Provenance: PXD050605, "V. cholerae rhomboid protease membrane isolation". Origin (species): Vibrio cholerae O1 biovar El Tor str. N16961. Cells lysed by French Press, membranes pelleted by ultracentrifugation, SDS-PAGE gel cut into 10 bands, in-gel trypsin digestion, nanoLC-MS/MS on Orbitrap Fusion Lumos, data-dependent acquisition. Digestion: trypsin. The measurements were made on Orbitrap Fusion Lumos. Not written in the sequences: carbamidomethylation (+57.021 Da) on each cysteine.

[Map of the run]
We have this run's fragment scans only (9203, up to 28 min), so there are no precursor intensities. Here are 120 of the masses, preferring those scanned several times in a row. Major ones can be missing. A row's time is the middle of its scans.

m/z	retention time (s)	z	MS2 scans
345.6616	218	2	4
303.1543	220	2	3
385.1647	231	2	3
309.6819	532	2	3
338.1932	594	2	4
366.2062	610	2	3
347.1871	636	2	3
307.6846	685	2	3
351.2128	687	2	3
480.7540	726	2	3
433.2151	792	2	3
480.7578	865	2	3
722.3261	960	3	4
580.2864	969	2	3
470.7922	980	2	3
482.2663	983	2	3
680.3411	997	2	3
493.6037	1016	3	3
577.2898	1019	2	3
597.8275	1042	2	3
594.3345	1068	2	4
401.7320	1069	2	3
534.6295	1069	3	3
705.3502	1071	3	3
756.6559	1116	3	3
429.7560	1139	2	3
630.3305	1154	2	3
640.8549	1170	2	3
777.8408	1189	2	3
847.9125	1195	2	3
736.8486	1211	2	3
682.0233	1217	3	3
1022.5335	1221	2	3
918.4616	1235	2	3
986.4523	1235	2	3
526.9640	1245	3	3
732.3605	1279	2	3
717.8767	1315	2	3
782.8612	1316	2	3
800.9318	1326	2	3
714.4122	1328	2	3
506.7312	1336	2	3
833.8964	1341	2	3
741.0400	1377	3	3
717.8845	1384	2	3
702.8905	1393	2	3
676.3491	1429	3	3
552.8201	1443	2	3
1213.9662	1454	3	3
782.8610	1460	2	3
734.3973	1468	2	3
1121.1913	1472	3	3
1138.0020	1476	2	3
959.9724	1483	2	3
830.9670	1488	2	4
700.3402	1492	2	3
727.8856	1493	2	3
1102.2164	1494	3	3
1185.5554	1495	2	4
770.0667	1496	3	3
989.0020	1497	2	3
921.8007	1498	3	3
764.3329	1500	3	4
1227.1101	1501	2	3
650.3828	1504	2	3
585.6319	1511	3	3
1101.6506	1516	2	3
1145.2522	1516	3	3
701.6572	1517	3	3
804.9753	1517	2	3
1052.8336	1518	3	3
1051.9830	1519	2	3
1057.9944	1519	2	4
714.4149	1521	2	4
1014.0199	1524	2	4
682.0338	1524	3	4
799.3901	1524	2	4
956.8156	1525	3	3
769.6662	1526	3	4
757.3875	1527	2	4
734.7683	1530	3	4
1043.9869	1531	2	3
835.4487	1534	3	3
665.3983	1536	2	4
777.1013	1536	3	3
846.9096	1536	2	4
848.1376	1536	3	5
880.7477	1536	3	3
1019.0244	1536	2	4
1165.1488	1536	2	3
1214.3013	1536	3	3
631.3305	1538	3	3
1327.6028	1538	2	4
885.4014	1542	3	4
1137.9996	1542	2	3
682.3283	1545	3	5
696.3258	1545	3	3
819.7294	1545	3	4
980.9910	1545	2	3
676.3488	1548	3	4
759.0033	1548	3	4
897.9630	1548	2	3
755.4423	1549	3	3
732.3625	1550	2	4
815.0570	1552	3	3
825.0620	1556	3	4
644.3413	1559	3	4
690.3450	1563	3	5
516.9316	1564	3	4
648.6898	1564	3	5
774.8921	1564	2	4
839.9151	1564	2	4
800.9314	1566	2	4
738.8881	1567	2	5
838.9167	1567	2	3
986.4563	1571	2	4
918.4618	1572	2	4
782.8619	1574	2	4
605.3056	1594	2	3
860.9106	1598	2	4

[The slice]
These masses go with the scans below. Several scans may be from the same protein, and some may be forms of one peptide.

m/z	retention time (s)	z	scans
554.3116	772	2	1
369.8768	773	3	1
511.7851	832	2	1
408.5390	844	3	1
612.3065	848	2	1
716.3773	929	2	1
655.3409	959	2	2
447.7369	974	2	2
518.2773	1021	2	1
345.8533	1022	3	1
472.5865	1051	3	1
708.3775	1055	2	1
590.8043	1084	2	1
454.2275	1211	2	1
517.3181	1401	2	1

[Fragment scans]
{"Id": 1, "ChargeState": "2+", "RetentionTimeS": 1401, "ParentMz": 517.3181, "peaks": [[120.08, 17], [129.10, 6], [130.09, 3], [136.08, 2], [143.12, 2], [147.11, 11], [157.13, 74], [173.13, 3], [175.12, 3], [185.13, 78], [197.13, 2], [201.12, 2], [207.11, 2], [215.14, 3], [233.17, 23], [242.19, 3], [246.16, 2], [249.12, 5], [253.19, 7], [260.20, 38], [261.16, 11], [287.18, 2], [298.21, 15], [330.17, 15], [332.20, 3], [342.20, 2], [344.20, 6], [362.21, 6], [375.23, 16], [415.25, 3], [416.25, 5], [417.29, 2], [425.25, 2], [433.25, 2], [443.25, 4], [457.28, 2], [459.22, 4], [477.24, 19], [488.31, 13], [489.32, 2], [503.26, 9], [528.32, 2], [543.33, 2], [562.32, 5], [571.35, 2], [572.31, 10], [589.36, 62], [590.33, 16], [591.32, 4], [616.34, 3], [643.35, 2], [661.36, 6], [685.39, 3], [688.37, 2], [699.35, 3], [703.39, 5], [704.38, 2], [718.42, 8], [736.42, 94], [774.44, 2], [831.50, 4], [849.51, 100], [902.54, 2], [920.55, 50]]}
Fragment assignments: 147.11 y1 +K | 260.20 y2 +I | 375.23 y3 +D | 488.31 y4 +L | 589.36 y5 +T | 736.42 y6 +F | 849.51 y7 +L | 425.25 y7^2 | 920.55 y8 +A | 185.13 b2 +LA | 298.21 b3 +L | 774.44 b7 | 129.10 y1-H2O | 130.09 y1-NH3 | 242.19 y2-H2O | 571.35 y5-H2O | 718.42 y6-H2O | 831.50 y7-H2O | 416.25 y7-H2O^2 | 902.54 y8-H2O | 528.32 b5-H2O | 157.13 a2 | 197.13 internal TL-H2O | 215.14 internal TL | 233.17 internal LF-CO | 249.12 internal FT | 261.16 internal LF | 330.17 internal TLD | 332.20 internal ALF | 342.20 internal LDI | 344.20 internal LFT-H2O | 362.21 internal LFT | 443.25 internal TLDI | 477.24 internal FTLD | 120.08 immonium F
Proposed sequence: LALFTLDIK
Confidence: high
Protein: MSHA biogenesis protein MshK (VC_0401, H9L4T2)

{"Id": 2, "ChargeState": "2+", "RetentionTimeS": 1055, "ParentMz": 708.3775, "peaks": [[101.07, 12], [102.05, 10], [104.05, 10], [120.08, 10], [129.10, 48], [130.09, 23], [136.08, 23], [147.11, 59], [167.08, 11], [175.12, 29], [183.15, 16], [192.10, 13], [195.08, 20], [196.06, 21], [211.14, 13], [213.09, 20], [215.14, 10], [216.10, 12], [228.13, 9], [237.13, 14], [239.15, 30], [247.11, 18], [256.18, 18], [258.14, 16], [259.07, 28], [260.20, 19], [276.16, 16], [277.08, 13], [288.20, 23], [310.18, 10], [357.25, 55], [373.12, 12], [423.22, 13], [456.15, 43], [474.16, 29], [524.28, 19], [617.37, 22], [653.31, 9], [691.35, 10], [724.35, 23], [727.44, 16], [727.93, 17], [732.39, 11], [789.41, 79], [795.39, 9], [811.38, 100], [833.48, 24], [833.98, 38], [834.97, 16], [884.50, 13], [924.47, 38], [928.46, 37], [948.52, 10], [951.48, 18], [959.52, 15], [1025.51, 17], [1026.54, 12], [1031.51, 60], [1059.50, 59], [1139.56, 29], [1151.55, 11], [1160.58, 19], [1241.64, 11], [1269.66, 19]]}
Fragment assignments: 147.11 y1 +K | 260.20 y2 +L | 357.25 y3 +P | 1160.58 y11 | 256.18 b2 +VR | 928.46 b9 | 1059.50 b10 +M | 129.10 y1-H2O | 130.09 y1-NH3 | 239.15 b2-NH3 | 1031.51 a10 | 101.07 immonium Q | 102.05 immonium E | 104.05 immonium M | 120.08 immonium F
Proposed sequence: VRPGFEGGQMPLK
Confidence: fairly high
Protein: Large ribosomal subunit protein uL15 (rplO, Q9KP03)
Probably mixed in: EM[+15.9949]NTISAETFEK/2 at m/z 708.32, with 276.16 y2 | 277.08 b2 | 423.22 y3 | 524.28 y4 | 724.35 y6 | 811.38 y7 | 924.47 y8 | 1025.51 y9 | 1139.56 y10

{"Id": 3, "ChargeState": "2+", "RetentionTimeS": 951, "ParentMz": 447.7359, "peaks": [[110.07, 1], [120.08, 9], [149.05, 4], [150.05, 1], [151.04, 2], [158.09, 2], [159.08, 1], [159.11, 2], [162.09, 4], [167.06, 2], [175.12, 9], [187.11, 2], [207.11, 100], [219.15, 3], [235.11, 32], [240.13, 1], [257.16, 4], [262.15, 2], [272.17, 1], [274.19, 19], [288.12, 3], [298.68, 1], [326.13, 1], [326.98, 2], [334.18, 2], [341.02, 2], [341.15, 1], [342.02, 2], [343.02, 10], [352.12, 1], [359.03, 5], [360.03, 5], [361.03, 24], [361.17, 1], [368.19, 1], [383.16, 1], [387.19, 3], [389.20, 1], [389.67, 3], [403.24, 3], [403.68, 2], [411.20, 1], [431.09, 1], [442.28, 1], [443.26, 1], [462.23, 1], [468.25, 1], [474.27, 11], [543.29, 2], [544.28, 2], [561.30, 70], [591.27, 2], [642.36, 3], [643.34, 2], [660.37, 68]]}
Fragment assignments: 175.12 y1 +R | 274.19 y2 +V | 403.24 y3 +E | 474.27 y4 +A | 561.30 y5 +S | 660.37 y6 +V | 235.11 b2 +SF | 334.18 b3 +V | 158.09 y1-NH3 | 257.16 y2-NH3 | 543.29 y5-H2O | 544.28 y5-NH3 | 642.36 y6-H2O | 643.34 y6-NH3 | 207.11 a2 | 159.08 internal SA | 159.11 internal VS-CO | 187.11 internal VS | 288.12 internal SAE | 387.19 internal VSAE | 120.08 immonium F
Proposed sequence: SFVSAEVR
Confidence: high
Protein: Large ribosomal subunit protein uL15 (rplO, Q9KP03)

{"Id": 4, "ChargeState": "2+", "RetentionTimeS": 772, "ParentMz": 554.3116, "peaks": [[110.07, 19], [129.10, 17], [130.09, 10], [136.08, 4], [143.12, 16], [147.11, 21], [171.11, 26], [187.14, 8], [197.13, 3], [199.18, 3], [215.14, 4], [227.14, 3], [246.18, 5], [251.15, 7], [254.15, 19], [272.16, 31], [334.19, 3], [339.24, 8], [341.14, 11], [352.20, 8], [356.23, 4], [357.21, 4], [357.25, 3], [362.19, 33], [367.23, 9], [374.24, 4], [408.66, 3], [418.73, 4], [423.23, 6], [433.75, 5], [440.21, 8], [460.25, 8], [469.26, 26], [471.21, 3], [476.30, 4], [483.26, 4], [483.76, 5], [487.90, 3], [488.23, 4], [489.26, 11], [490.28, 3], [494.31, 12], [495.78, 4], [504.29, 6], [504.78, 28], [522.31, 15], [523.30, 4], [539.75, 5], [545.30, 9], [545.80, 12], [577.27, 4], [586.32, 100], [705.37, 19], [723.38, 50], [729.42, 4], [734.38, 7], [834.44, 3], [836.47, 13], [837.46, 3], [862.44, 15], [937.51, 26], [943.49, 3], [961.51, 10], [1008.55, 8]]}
Fragment assignments: 147.11 y1 +K | 246.18 y2 +V | 374.24 y3 +Q | 489.26 y4 +D | 586.32 y5 +P | 723.38 y6 +H | 362.19 y6^2 | 836.47 y7 +I | 418.73 y7^2 | 937.51 y8 +T | 469.26 y8^2 | 1008.55 y9 +A | 504.78 y9^2 | 171.11 b2 +VA | 272.16 b3 +T | 522.31 b5 +IH | 734.38 b7 +PD | 862.44 b8 +Q | 961.51 b9 +V | 129.10 y1-H2O | 130.09 y1-NH3 | 356.23 y3-H2O | 357.21 y3-NH3 | 705.37 y6-H2O | 460.25 y8-H2O^2 | 495.78 y9-H2O^2 | 254.15 b3-H2O | 367.23 b4-H2O | 504.29 b5-H2O | 943.49 b9-H2O | 143.12 a2 | 494.31 a5 | 545.30 p-H2O^2 | 545.80 p-NH3^2 | 187.14 internal TI-CO | 197.13 internal TI-H2O | 215.14 internal TI | 251.15 internal IH | 334.19 internal TIH-H2O | 341.14 internal PDQ | 352.20 internal TIH | 423.23 internal ATIH | 440.21 internal PDQV | 110.07 immonium H
Proposed sequence: VATIHPDQVK
Confidence: high
Protein: MSHA biogenesis protein MshK (VC_0401, H9L4T2)

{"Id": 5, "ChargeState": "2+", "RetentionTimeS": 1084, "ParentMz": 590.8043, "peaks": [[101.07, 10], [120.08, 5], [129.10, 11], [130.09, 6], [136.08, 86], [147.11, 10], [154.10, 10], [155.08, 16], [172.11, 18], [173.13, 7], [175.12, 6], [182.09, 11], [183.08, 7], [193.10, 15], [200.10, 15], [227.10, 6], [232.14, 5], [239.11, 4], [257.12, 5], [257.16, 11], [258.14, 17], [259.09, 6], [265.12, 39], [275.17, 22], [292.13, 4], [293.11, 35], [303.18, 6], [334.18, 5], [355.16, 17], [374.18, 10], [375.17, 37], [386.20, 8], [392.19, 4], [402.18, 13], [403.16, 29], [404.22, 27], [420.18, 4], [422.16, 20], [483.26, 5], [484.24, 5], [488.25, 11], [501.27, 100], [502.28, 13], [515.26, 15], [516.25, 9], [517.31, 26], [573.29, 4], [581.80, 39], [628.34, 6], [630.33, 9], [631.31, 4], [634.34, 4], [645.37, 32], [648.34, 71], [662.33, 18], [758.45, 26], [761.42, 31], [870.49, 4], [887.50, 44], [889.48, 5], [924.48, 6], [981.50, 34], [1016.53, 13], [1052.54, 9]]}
Fragment assignments: 147.11 y1 +K | 275.17 y2 +Q | 501.27 y4 +PE | 648.34 y5 +F | 761.42 y6 +I | 924.48 y7 +Y | 981.50 y8 +G | 1052.54 y9 +A | 200.10 b2 +QA | 257.12 b3 +G | 420.18 b4 +Y | 129.10 y1-H2O | 130.09 y1-NH3 | 257.16 y2-H2O | 258.14 y2-NH3 | 386.20 y3-H2O | 483.26 y4-H2O | 484.24 y4-NH3 | 630.33 y5-H2O | 631.31 y5-NH3 | 182.09 b2-H2O | 183.08 b2-NH3 | 239.11 b3-H2O | 402.18 b4-H2O | 403.16 b4-NH3 | 515.26 b5-H2O | 516.25 b5-NH3 | 662.33 b6-H2O | 101.07 a1 | 172.11 a2 | 392.19 a4 | 581.80 p-H2O^2 | 227.10 internal PE | 292.13 internal AGY | 334.18 internal GYI | 355.16 internal PEQ | 120.08 immonium F | 136.08 immonium Y
Proposed sequence: QAGYIFPEQK
Confidence: high
Protein: cGAMP-activated phospholipase (capV, Q9KVG8)
Probably mixed in: YEELQITAGR/2 at m/z 590.30, with 175.12 y1 | 232.14 y2 | 293.11 b2 | 303.18 y3 | 404.22 y4 | 422.16 b3 | 517.31 y5 | 645.37 y6 | 758.45 y7 | 887.50 y8 | 1016.53 y9

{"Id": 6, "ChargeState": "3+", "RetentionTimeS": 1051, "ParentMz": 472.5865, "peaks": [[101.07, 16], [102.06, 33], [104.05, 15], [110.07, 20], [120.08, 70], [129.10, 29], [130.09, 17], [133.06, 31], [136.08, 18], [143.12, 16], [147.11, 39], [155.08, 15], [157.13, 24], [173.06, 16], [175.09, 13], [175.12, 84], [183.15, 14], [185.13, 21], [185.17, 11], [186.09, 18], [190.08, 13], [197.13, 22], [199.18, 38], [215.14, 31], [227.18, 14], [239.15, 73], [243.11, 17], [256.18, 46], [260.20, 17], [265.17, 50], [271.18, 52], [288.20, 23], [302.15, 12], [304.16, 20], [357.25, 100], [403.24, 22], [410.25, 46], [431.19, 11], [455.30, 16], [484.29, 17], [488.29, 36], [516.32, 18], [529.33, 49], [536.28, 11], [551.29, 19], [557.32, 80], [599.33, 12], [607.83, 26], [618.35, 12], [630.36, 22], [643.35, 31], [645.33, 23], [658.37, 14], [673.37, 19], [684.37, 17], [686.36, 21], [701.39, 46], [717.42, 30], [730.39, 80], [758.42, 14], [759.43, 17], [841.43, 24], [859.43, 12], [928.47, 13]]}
Same neutral mass as scan 2, in a different charge state and at about the same time. The peaks in common include that scan's b2, b9, y1, y2 and y3.
Fragment assignments: 147.11 y1 +K | 260.20 y2 +L | 357.25 y3 +P | 488.29 y4 +M | 673.37 y6 +GQ | 730.39 y7 +G | 859.43 y8 +E | 256.18 b2 +VR | 410.25 b4 +PG | 557.32 b5 +F | 686.36 b6 +E | 928.47 b9 +GGQ | 129.10 y1-H2O | 130.09 y1-NH3 | 599.33 y5-NH3 | 841.43 y8-H2O | 239.15 b2-NH3 | 120.08 b2-NH3^2 | 529.33 a5 | 658.37 a6 | 243.11 internal GGQ | 302.15 internal PGF | 431.19 internal PGFE | 101.07 immonium Q | 102.06 immonium E | 104.05 immonium M
Proposed sequence: VRPGFEGGQMPLK
Confidence: high
Protein: Large ribosomal subunit protein uL15 (rplO, Q9KP03)

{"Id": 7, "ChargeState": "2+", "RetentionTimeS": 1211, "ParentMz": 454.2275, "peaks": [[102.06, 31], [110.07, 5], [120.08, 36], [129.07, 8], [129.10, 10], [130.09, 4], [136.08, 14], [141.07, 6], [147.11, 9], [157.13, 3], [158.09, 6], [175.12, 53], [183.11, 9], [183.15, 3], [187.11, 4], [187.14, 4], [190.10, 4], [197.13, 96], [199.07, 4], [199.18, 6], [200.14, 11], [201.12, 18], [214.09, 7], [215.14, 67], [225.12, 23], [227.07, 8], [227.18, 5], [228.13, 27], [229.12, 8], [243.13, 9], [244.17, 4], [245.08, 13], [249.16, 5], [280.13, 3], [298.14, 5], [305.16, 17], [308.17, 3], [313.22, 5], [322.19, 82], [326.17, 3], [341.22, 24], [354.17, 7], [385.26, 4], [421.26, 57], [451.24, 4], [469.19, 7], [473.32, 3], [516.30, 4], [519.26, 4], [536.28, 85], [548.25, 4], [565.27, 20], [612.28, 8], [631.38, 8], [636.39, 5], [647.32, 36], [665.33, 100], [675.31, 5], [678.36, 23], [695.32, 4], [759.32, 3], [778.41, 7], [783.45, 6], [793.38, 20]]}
Fragment assignments: 175.12 y1 +R | 322.19 y2 +F | 421.26 y3 +V | 536.28 y4 +D | 665.33 y5 +E | 778.41 y6 +L | 243.13 b2 +EL | 158.09 y1-NH3 | 305.16 y2-NH3 | 519.26 y4-NH3 | 647.32 y5-H2O | 225.12 b2-H2O | 354.17 b3-H2O | 469.19 b4-H2O | 102.06 a1 | 215.14 a2 | 227.07 internal ED-H2O | 245.08 internal ED | 120.08 immonium F
Proposed sequence: ELEDVFR
Confidence: high
Protein: cGAMP-activated phospholipase (capV, Q9KVG8)

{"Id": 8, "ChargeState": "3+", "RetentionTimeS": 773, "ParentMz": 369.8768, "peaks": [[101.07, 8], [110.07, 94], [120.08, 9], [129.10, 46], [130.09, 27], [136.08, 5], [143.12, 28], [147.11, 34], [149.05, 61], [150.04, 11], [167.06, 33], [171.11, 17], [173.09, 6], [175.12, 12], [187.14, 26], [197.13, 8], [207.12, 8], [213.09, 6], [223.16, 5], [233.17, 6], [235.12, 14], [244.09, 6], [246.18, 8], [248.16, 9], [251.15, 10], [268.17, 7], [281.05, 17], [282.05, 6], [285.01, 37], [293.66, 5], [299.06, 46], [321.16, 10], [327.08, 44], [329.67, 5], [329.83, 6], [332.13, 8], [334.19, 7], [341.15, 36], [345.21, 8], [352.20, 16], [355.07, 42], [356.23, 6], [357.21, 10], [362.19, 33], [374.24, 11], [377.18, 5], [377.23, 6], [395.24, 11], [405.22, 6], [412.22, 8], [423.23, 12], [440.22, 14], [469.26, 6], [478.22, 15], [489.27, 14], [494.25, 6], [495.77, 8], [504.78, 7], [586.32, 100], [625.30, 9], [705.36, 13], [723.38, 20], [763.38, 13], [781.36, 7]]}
Same neutral mass as scan 4, in a different charge state and at about the same time. Recurring here: scan 4's y2, y3, y4, y5, y6, y6^2, y8^2 and y9^2.
Fragment assignments: 147.11 y1 +K | 246.18 y2 +V | 374.24 y3 +Q | 489.27 y4 +D | 586.32 y5 +P | 293.66 y5^2 | 723.38 y6 +H | 362.19 y6^2 | 469.26 y8^2 +TI | 504.78 y9^2 +A | 171.11 b2 +VA | 129.10 y1-H2O | 130.09 y1-NH3 | 356.23 y3-H2O | 357.21 y3-NH3 | 705.36 y6-H2O | 495.77 y9-H2O^2 | 143.12 a2 | 334.19 internal TIH-H2O | 341.15 internal PDQ | 352.20 internal TIH | 423.23 internal ATIH | 101.07 immonium Q | 110.07 immonium H
Proposed sequence: VATIHPDQVK
Confidence: high
Protein: MSHA biogenesis protein MshK (VC_0401, H9L4T2)

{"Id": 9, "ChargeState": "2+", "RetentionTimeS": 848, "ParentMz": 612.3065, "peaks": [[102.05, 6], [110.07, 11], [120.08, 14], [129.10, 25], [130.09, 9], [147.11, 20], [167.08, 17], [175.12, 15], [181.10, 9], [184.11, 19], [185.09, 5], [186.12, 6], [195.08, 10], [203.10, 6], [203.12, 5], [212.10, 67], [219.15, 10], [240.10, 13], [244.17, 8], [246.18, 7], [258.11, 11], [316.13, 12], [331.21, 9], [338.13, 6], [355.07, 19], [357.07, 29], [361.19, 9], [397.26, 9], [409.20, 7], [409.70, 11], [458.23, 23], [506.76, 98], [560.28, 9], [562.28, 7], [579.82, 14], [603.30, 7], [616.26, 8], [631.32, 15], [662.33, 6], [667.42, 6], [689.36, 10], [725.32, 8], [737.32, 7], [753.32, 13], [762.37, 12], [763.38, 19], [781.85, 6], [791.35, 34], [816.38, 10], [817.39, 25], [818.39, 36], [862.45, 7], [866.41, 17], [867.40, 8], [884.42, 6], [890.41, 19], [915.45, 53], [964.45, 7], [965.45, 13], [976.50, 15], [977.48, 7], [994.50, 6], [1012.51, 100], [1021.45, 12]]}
Fragment assignments: 147.11 y1 +K | 397.26 y3 +HL | 689.36 y5 +YE | 818.39 y6 +E | 915.45 y7 +P | 458.23 y7^2 | 1012.51 y8 +P | 506.76 y8^2 | 212.10 b2 +PN | 129.10 y1-H2O | 130.09 y1-NH3 | 994.50 y8-H2O | 195.08 b2-NH3 | 184.11 a2 | 603.30 p-H2O^2 | 616.26 internal PPEYE | 753.32 internal PPEYEH | 102.05 immonium E | 110.07 immonium H
Proposed sequence: PNPPEYEHLK
Confidence: high
Protein: cGAMP-activated phospholipase (capV, Q9KVG8)

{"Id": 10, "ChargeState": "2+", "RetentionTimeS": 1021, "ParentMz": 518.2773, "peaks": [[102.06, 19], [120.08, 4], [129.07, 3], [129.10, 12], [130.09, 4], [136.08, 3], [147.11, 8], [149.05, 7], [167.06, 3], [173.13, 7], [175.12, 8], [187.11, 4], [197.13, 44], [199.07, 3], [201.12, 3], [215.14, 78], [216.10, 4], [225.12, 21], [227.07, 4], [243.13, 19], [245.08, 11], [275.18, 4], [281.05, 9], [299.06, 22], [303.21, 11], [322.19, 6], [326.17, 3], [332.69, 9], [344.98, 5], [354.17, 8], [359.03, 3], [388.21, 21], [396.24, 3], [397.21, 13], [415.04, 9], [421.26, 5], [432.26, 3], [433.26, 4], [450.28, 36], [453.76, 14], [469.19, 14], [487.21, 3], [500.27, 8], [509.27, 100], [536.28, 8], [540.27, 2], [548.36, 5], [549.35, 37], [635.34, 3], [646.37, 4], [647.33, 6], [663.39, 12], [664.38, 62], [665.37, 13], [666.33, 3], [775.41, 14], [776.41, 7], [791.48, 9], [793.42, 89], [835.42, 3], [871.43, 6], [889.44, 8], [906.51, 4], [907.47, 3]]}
Compared with scan 7, the neutral mass is about 128.10 Da heavier. Shared peaks include scan 7's b2. Shifted by that mass: that scan's y1 to 303.21 (y2 here), y2 to 450.28 (y3 here), y3 to 549.35 (y4 here), y4 to 664.38 (y5 here), y5 to 793.42 (y6 here).
Fragment assignments: 147.11 y1 +K | 303.21 y2 +R | 450.28 y3 +F | 549.35 y4 +V | 275.18 y4^2 | 664.38 y5 +D | 332.69 y5^2 | 793.42 y6 +E | 397.21 y6^2 | 906.51 y7 +L | 453.76 y7^2 | 243.13 b2 +EL | 487.21 b4 +ED | 889.44 b7 +VFR | 129.10 y1-H2O | 130.09 y1-NH3 | 433.26 y3-NH3 | 646.37 y5-H2O | 775.41 y6-H2O | 388.21 y6-H2O^2 | 225.12 b2-H2O | 354.17 b3-H2O | 469.19 b4-H2O | 871.43 b7-H2O | 102.06 a1 | 215.14 a2 | 509.27 p-H2O^2 | 227.07 internal ED-H2O | 245.08 internal ED | 120.08 immonium F
Proposed sequence: ELEDVFRK
Confidence: high
Protein: cGAMP-activated phospholipase (capV, Q9KVG8)

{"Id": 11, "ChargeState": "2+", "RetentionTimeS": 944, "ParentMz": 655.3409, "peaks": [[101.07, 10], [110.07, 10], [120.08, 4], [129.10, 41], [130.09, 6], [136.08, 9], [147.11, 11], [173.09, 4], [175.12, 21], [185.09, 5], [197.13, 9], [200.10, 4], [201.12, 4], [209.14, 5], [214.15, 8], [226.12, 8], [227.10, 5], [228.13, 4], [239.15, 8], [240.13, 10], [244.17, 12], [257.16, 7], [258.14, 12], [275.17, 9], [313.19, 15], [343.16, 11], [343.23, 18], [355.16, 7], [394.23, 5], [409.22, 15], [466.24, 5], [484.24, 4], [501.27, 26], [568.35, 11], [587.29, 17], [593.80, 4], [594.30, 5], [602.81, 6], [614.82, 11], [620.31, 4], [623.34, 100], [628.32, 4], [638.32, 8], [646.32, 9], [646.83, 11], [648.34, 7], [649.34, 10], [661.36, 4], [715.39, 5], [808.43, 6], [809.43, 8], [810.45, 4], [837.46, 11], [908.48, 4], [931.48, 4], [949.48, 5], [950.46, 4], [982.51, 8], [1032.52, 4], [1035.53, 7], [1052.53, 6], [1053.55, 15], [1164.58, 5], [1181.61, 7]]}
Fragment assignments: 147.11 y1 +K | 275.17 y2 +Q | 501.27 y4 +PE | 648.34 y5 +F | 1052.53 y9 | 257.16 b2 +KQ | 661.36 b6 | 808.43 b7 +F | 129.10 y1-H2O | 130.09 y1-NH3 | 258.14 y2-NH3 | 484.24 y4-NH3 | 239.15 b2-H2O | 240.13 b2-NH3 | 355.16 internal PEQ | 101.07 immonium Q | 120.08 immonium F | 136.08 immonium Y | 649.34 y5 M+1 | 809.43 b7 M+1
Proposed sequence: KQAGYIFPEQK via the M+1 peak
Confidence: medium
Alternatives: KQ[+0.9840]AGYIFPEQK (very low)
Protein: cGAMP-activated phospholipase (capV, Q9KVG8)

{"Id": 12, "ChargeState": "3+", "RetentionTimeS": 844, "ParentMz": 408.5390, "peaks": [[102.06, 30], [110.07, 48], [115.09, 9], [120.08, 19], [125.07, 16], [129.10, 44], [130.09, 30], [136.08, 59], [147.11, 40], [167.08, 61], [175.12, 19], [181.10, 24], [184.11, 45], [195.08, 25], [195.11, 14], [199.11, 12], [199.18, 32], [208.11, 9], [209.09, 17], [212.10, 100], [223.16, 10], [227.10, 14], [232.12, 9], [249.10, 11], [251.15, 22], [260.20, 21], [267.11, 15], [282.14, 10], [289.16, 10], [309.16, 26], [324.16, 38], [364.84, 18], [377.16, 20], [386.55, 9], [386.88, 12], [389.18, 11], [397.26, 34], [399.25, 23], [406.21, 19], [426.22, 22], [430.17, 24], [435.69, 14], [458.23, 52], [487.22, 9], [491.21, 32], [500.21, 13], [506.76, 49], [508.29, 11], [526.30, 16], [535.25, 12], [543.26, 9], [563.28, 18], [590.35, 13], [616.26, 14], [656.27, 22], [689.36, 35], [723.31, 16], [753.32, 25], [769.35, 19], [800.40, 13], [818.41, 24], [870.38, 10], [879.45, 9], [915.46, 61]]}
The same neutral mass as scan 9, at another charge and at about the same time. Recurring here: that scan's b2, y1, y3, y5, y6, y7, y7^2 and y8^2.
Fragment assignments: 147.11 y1 +K | 260.20 y2 +L | 397.26 y3 +H | 526.30 y4 +E | 689.36 y5 +Y | 818.41 y6 +E | 915.46 y7 +P | 458.23 y7^2 | 506.76 y8^2 +P | 212.10 b2 +PN | 309.16 b3 +P | 406.21 b4 +P | 535.25 b5 +E | 129.10 y1-H2O | 130.09 y1-NH3 | 508.29 y4-H2O | 800.40 y6-H2O | 195.08 b2-NH3 | 389.18 b4-NH3 | 184.11 a2 | 195.11 internal PP | 199.11 internal PE-CO | 223.16 internal HL-CO | 227.10 internal PE | 249.10 internal EH-H2O | 251.15 internal HL | 267.11 internal EH | 324.16 internal PPE | 430.17 internal YEH | 487.22 internal PPEY | 543.26 internal YEHL | 616.26 internal PPEYE | 656.27 internal PEYEH | 753.32 internal PPEYEH | 769.35 internal PEYEHL | 102.06 immonium E | 110.07 immonium H | 136.08 immonium Y
Proposed sequence: PNPPEYEHLK
Confidence: high
Protein: cGAMP-activated phospholipase (capV, Q9KVG8)

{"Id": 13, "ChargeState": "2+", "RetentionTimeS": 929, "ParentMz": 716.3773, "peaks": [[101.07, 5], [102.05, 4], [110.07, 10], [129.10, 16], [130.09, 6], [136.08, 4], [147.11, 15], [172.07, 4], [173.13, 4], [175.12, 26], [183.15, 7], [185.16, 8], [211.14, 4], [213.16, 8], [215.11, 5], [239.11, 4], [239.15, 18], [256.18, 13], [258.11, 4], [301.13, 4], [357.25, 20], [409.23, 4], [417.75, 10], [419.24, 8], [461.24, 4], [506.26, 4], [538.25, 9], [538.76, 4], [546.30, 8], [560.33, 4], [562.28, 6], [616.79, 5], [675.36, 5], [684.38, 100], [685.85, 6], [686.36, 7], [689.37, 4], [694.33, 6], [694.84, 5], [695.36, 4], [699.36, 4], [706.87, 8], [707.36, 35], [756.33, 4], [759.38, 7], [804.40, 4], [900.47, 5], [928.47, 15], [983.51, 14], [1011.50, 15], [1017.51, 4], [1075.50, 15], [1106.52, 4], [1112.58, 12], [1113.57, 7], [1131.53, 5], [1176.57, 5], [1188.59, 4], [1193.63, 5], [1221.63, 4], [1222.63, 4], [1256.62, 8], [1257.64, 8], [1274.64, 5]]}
Compared with scan 2, this peptide measures about 16.00 Da heavier. The peaks in common include that scan's b2, b9, y1 and y3. Shifted by that mass: scan 2's b10 to 1075.50, y11 to 1176.57.
Fragment assignments: 147.11 y1 +K | 357.25 y3 +PL | 689.37 y6 +GQM[+15.9949] | 1176.57 y11 | 256.18 b2 +VR | 686.36 b6 | 928.47 b9 +GGQ | 1075.50 b10 +M[+15.9949] | 538.25 b10^2 | 129.10 y1-H2O | 130.09 y1-NH3 | 1112.58 y11-CH4SO | 239.15 b2-NH3 | 1011.50 b10-CH4SO | 900.47 a9 | 684.38 p-CH4SO^2 | 707.36 p-H2O^2 | 101.07 immonium Q | 102.05 immonium E
Proposed sequence: VRPGFEGGQM[+15.9949]PLK
Confidence: high
Protein: Large ribosomal subunit protein uL15 (rplO, Q9KP03)

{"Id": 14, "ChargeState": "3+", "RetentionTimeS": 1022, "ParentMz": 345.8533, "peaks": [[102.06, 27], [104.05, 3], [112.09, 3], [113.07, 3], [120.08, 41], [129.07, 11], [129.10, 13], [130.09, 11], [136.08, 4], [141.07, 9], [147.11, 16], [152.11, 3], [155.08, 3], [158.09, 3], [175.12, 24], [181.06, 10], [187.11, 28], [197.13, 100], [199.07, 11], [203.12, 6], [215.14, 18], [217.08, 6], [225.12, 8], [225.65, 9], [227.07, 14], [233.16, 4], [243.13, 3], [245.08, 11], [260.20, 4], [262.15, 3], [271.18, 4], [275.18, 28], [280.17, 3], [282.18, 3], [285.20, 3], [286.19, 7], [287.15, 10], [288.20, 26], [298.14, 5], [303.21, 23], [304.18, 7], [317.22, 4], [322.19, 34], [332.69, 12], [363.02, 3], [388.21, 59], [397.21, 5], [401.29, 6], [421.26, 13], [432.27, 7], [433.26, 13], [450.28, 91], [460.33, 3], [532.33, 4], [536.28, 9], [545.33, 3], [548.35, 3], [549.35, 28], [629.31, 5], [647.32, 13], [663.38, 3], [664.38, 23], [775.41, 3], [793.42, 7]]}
The same neutral mass as scan 10, at another charge and at about the same time. The peaks in common include scan 10's y2, y3, y4, y4^2, y5, y5^2, y6 and y6^2.
Fragment assignments: 147.11 y1 +K | 303.21 y2 +R | 450.28 y3 +F | 225.65 y3^2 | 549.35 y4 +V | 275.18 y4^2 | 664.38 y5 +D | 332.69 y5^2 | 793.42 y6 +E | 397.21 y6^2 | 243.13 b2 +EL | 129.10 y1-H2O | 130.09 y1-NH3 | 285.20 y2-H2O | 286.19 y2-NH3 | 433.26 y3-NH3 | 532.33 y4-NH3 | 775.41 y6-H2O | 388.21 y6-H2O^2 | 225.12 b2-H2O | 102.06 a1 | 215.14 a2 | 217.08 internal ED-CO | 227.07 internal ED-H2O | 245.08 internal ED | 304.18 internal FR | 112.09 immonium R-NH3 | 120.08 immonium F
Proposed sequence: ELEDVFRK
Confidence: high
Protein: cGAMP-activated phospholipase (capV, Q9KVG8)

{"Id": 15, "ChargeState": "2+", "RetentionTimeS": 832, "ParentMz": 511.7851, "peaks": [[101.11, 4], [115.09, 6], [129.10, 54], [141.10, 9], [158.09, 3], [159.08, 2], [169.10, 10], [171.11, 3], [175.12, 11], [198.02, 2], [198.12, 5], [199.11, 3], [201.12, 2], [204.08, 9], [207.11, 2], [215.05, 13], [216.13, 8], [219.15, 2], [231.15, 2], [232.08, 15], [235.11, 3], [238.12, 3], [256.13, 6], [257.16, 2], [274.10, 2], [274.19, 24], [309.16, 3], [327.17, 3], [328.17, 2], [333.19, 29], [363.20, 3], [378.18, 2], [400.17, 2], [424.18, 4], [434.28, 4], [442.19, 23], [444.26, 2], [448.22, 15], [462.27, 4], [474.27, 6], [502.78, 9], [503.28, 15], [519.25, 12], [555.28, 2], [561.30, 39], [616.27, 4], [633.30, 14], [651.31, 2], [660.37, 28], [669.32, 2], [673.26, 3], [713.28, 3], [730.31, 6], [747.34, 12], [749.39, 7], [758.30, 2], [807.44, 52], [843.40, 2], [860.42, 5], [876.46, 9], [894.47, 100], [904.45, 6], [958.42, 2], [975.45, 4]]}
Relative to scan 3, this peptide measures about 128.10 Da heavier. The peaks in common include that scan's y1, y2, y4, y5 and y6. Shifted by that mass: that scan's b2 to 363.20 (b3 here), b3 to 462.27 (b4 here).
Fragment assignments: 175.12 y1 +R | 274.19 y2 +V | 474.27 y4 +AE | 561.30 y5 +S | 660.37 y6 +V | 807.44 y7 +F | 894.47 y8 +S | 216.13 b2 +KS | 363.20 b3 +F | 462.27 b4 +V | 749.39 b7 +SAE | 158.09 y1-NH3 | 257.16 y2-NH3 | 876.46 y8-H2O | 198.12 b2-H2O | 199.11 b2-NH3 | 444.26 b4-H2O | 101.11 a1 | 434.28 a4 | 502.78 p-H2O^2 | 503.28 p-NH3^2 | 159.08 internal SA | 207.11 internal SF-CO | 235.11 internal SF
Proposed sequence: KSFVSAEVR
Confidence: high
Protein: Large ribosomal subunit protein uL15 (rplO, Q9KP03)

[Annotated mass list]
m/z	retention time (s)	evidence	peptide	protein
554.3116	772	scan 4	VATIHPDQVK	MSHA biogenesis protein MshK (H9L4T2)
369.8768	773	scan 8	VATIHPDQVK	MSHA biogenesis protein MshK (H9L4T2)
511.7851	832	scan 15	KSFVSAEVR	rplO
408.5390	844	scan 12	PNPPEYEHLK	capV
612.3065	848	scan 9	PNPPEYEHLK	capV
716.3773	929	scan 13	VRPGFEGGQM[+15.9949]PLK	rplO
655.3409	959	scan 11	KQAGYIFPEQK via the M+1 peak (uncertain)	capV
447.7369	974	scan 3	SFVSAEVR	rplO
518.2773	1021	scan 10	ELEDVFRK	capV
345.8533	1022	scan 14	ELEDVFRK	capV
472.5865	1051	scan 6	VRPGFEGGQMPLK	rplO
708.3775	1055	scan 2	VRPGFEGGQMPLK	rplO
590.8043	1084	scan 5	QAGYIFPEQK	capV
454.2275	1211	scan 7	ELEDVFR	capV
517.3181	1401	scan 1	LALFTLDIK	MSHA biogenesis protein MshK (H9L4T2)

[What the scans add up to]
- Scans 1, 4 and 8: 2 peptides of MSHA biogenesis protein MshK (VC_0401, H9L4T2). These scans cover residues 77-86 and 96-104 of its 105 residues.
- Scans 2, 3, 6, 13 and 15: 3 peptides of Large ribosomal subunit protein uL15 (rplO, Q9KP03). These scans cover residues 46-58 and 70-78 of its 144 residues.
- Scans 5, 7, 9, 10, 11, 12 and 14: 5 peptides of cGAMP-activated phospholipase (capV, Q9KVG8). These scans cover residues 2-11 and 79-96 of its 355 residues.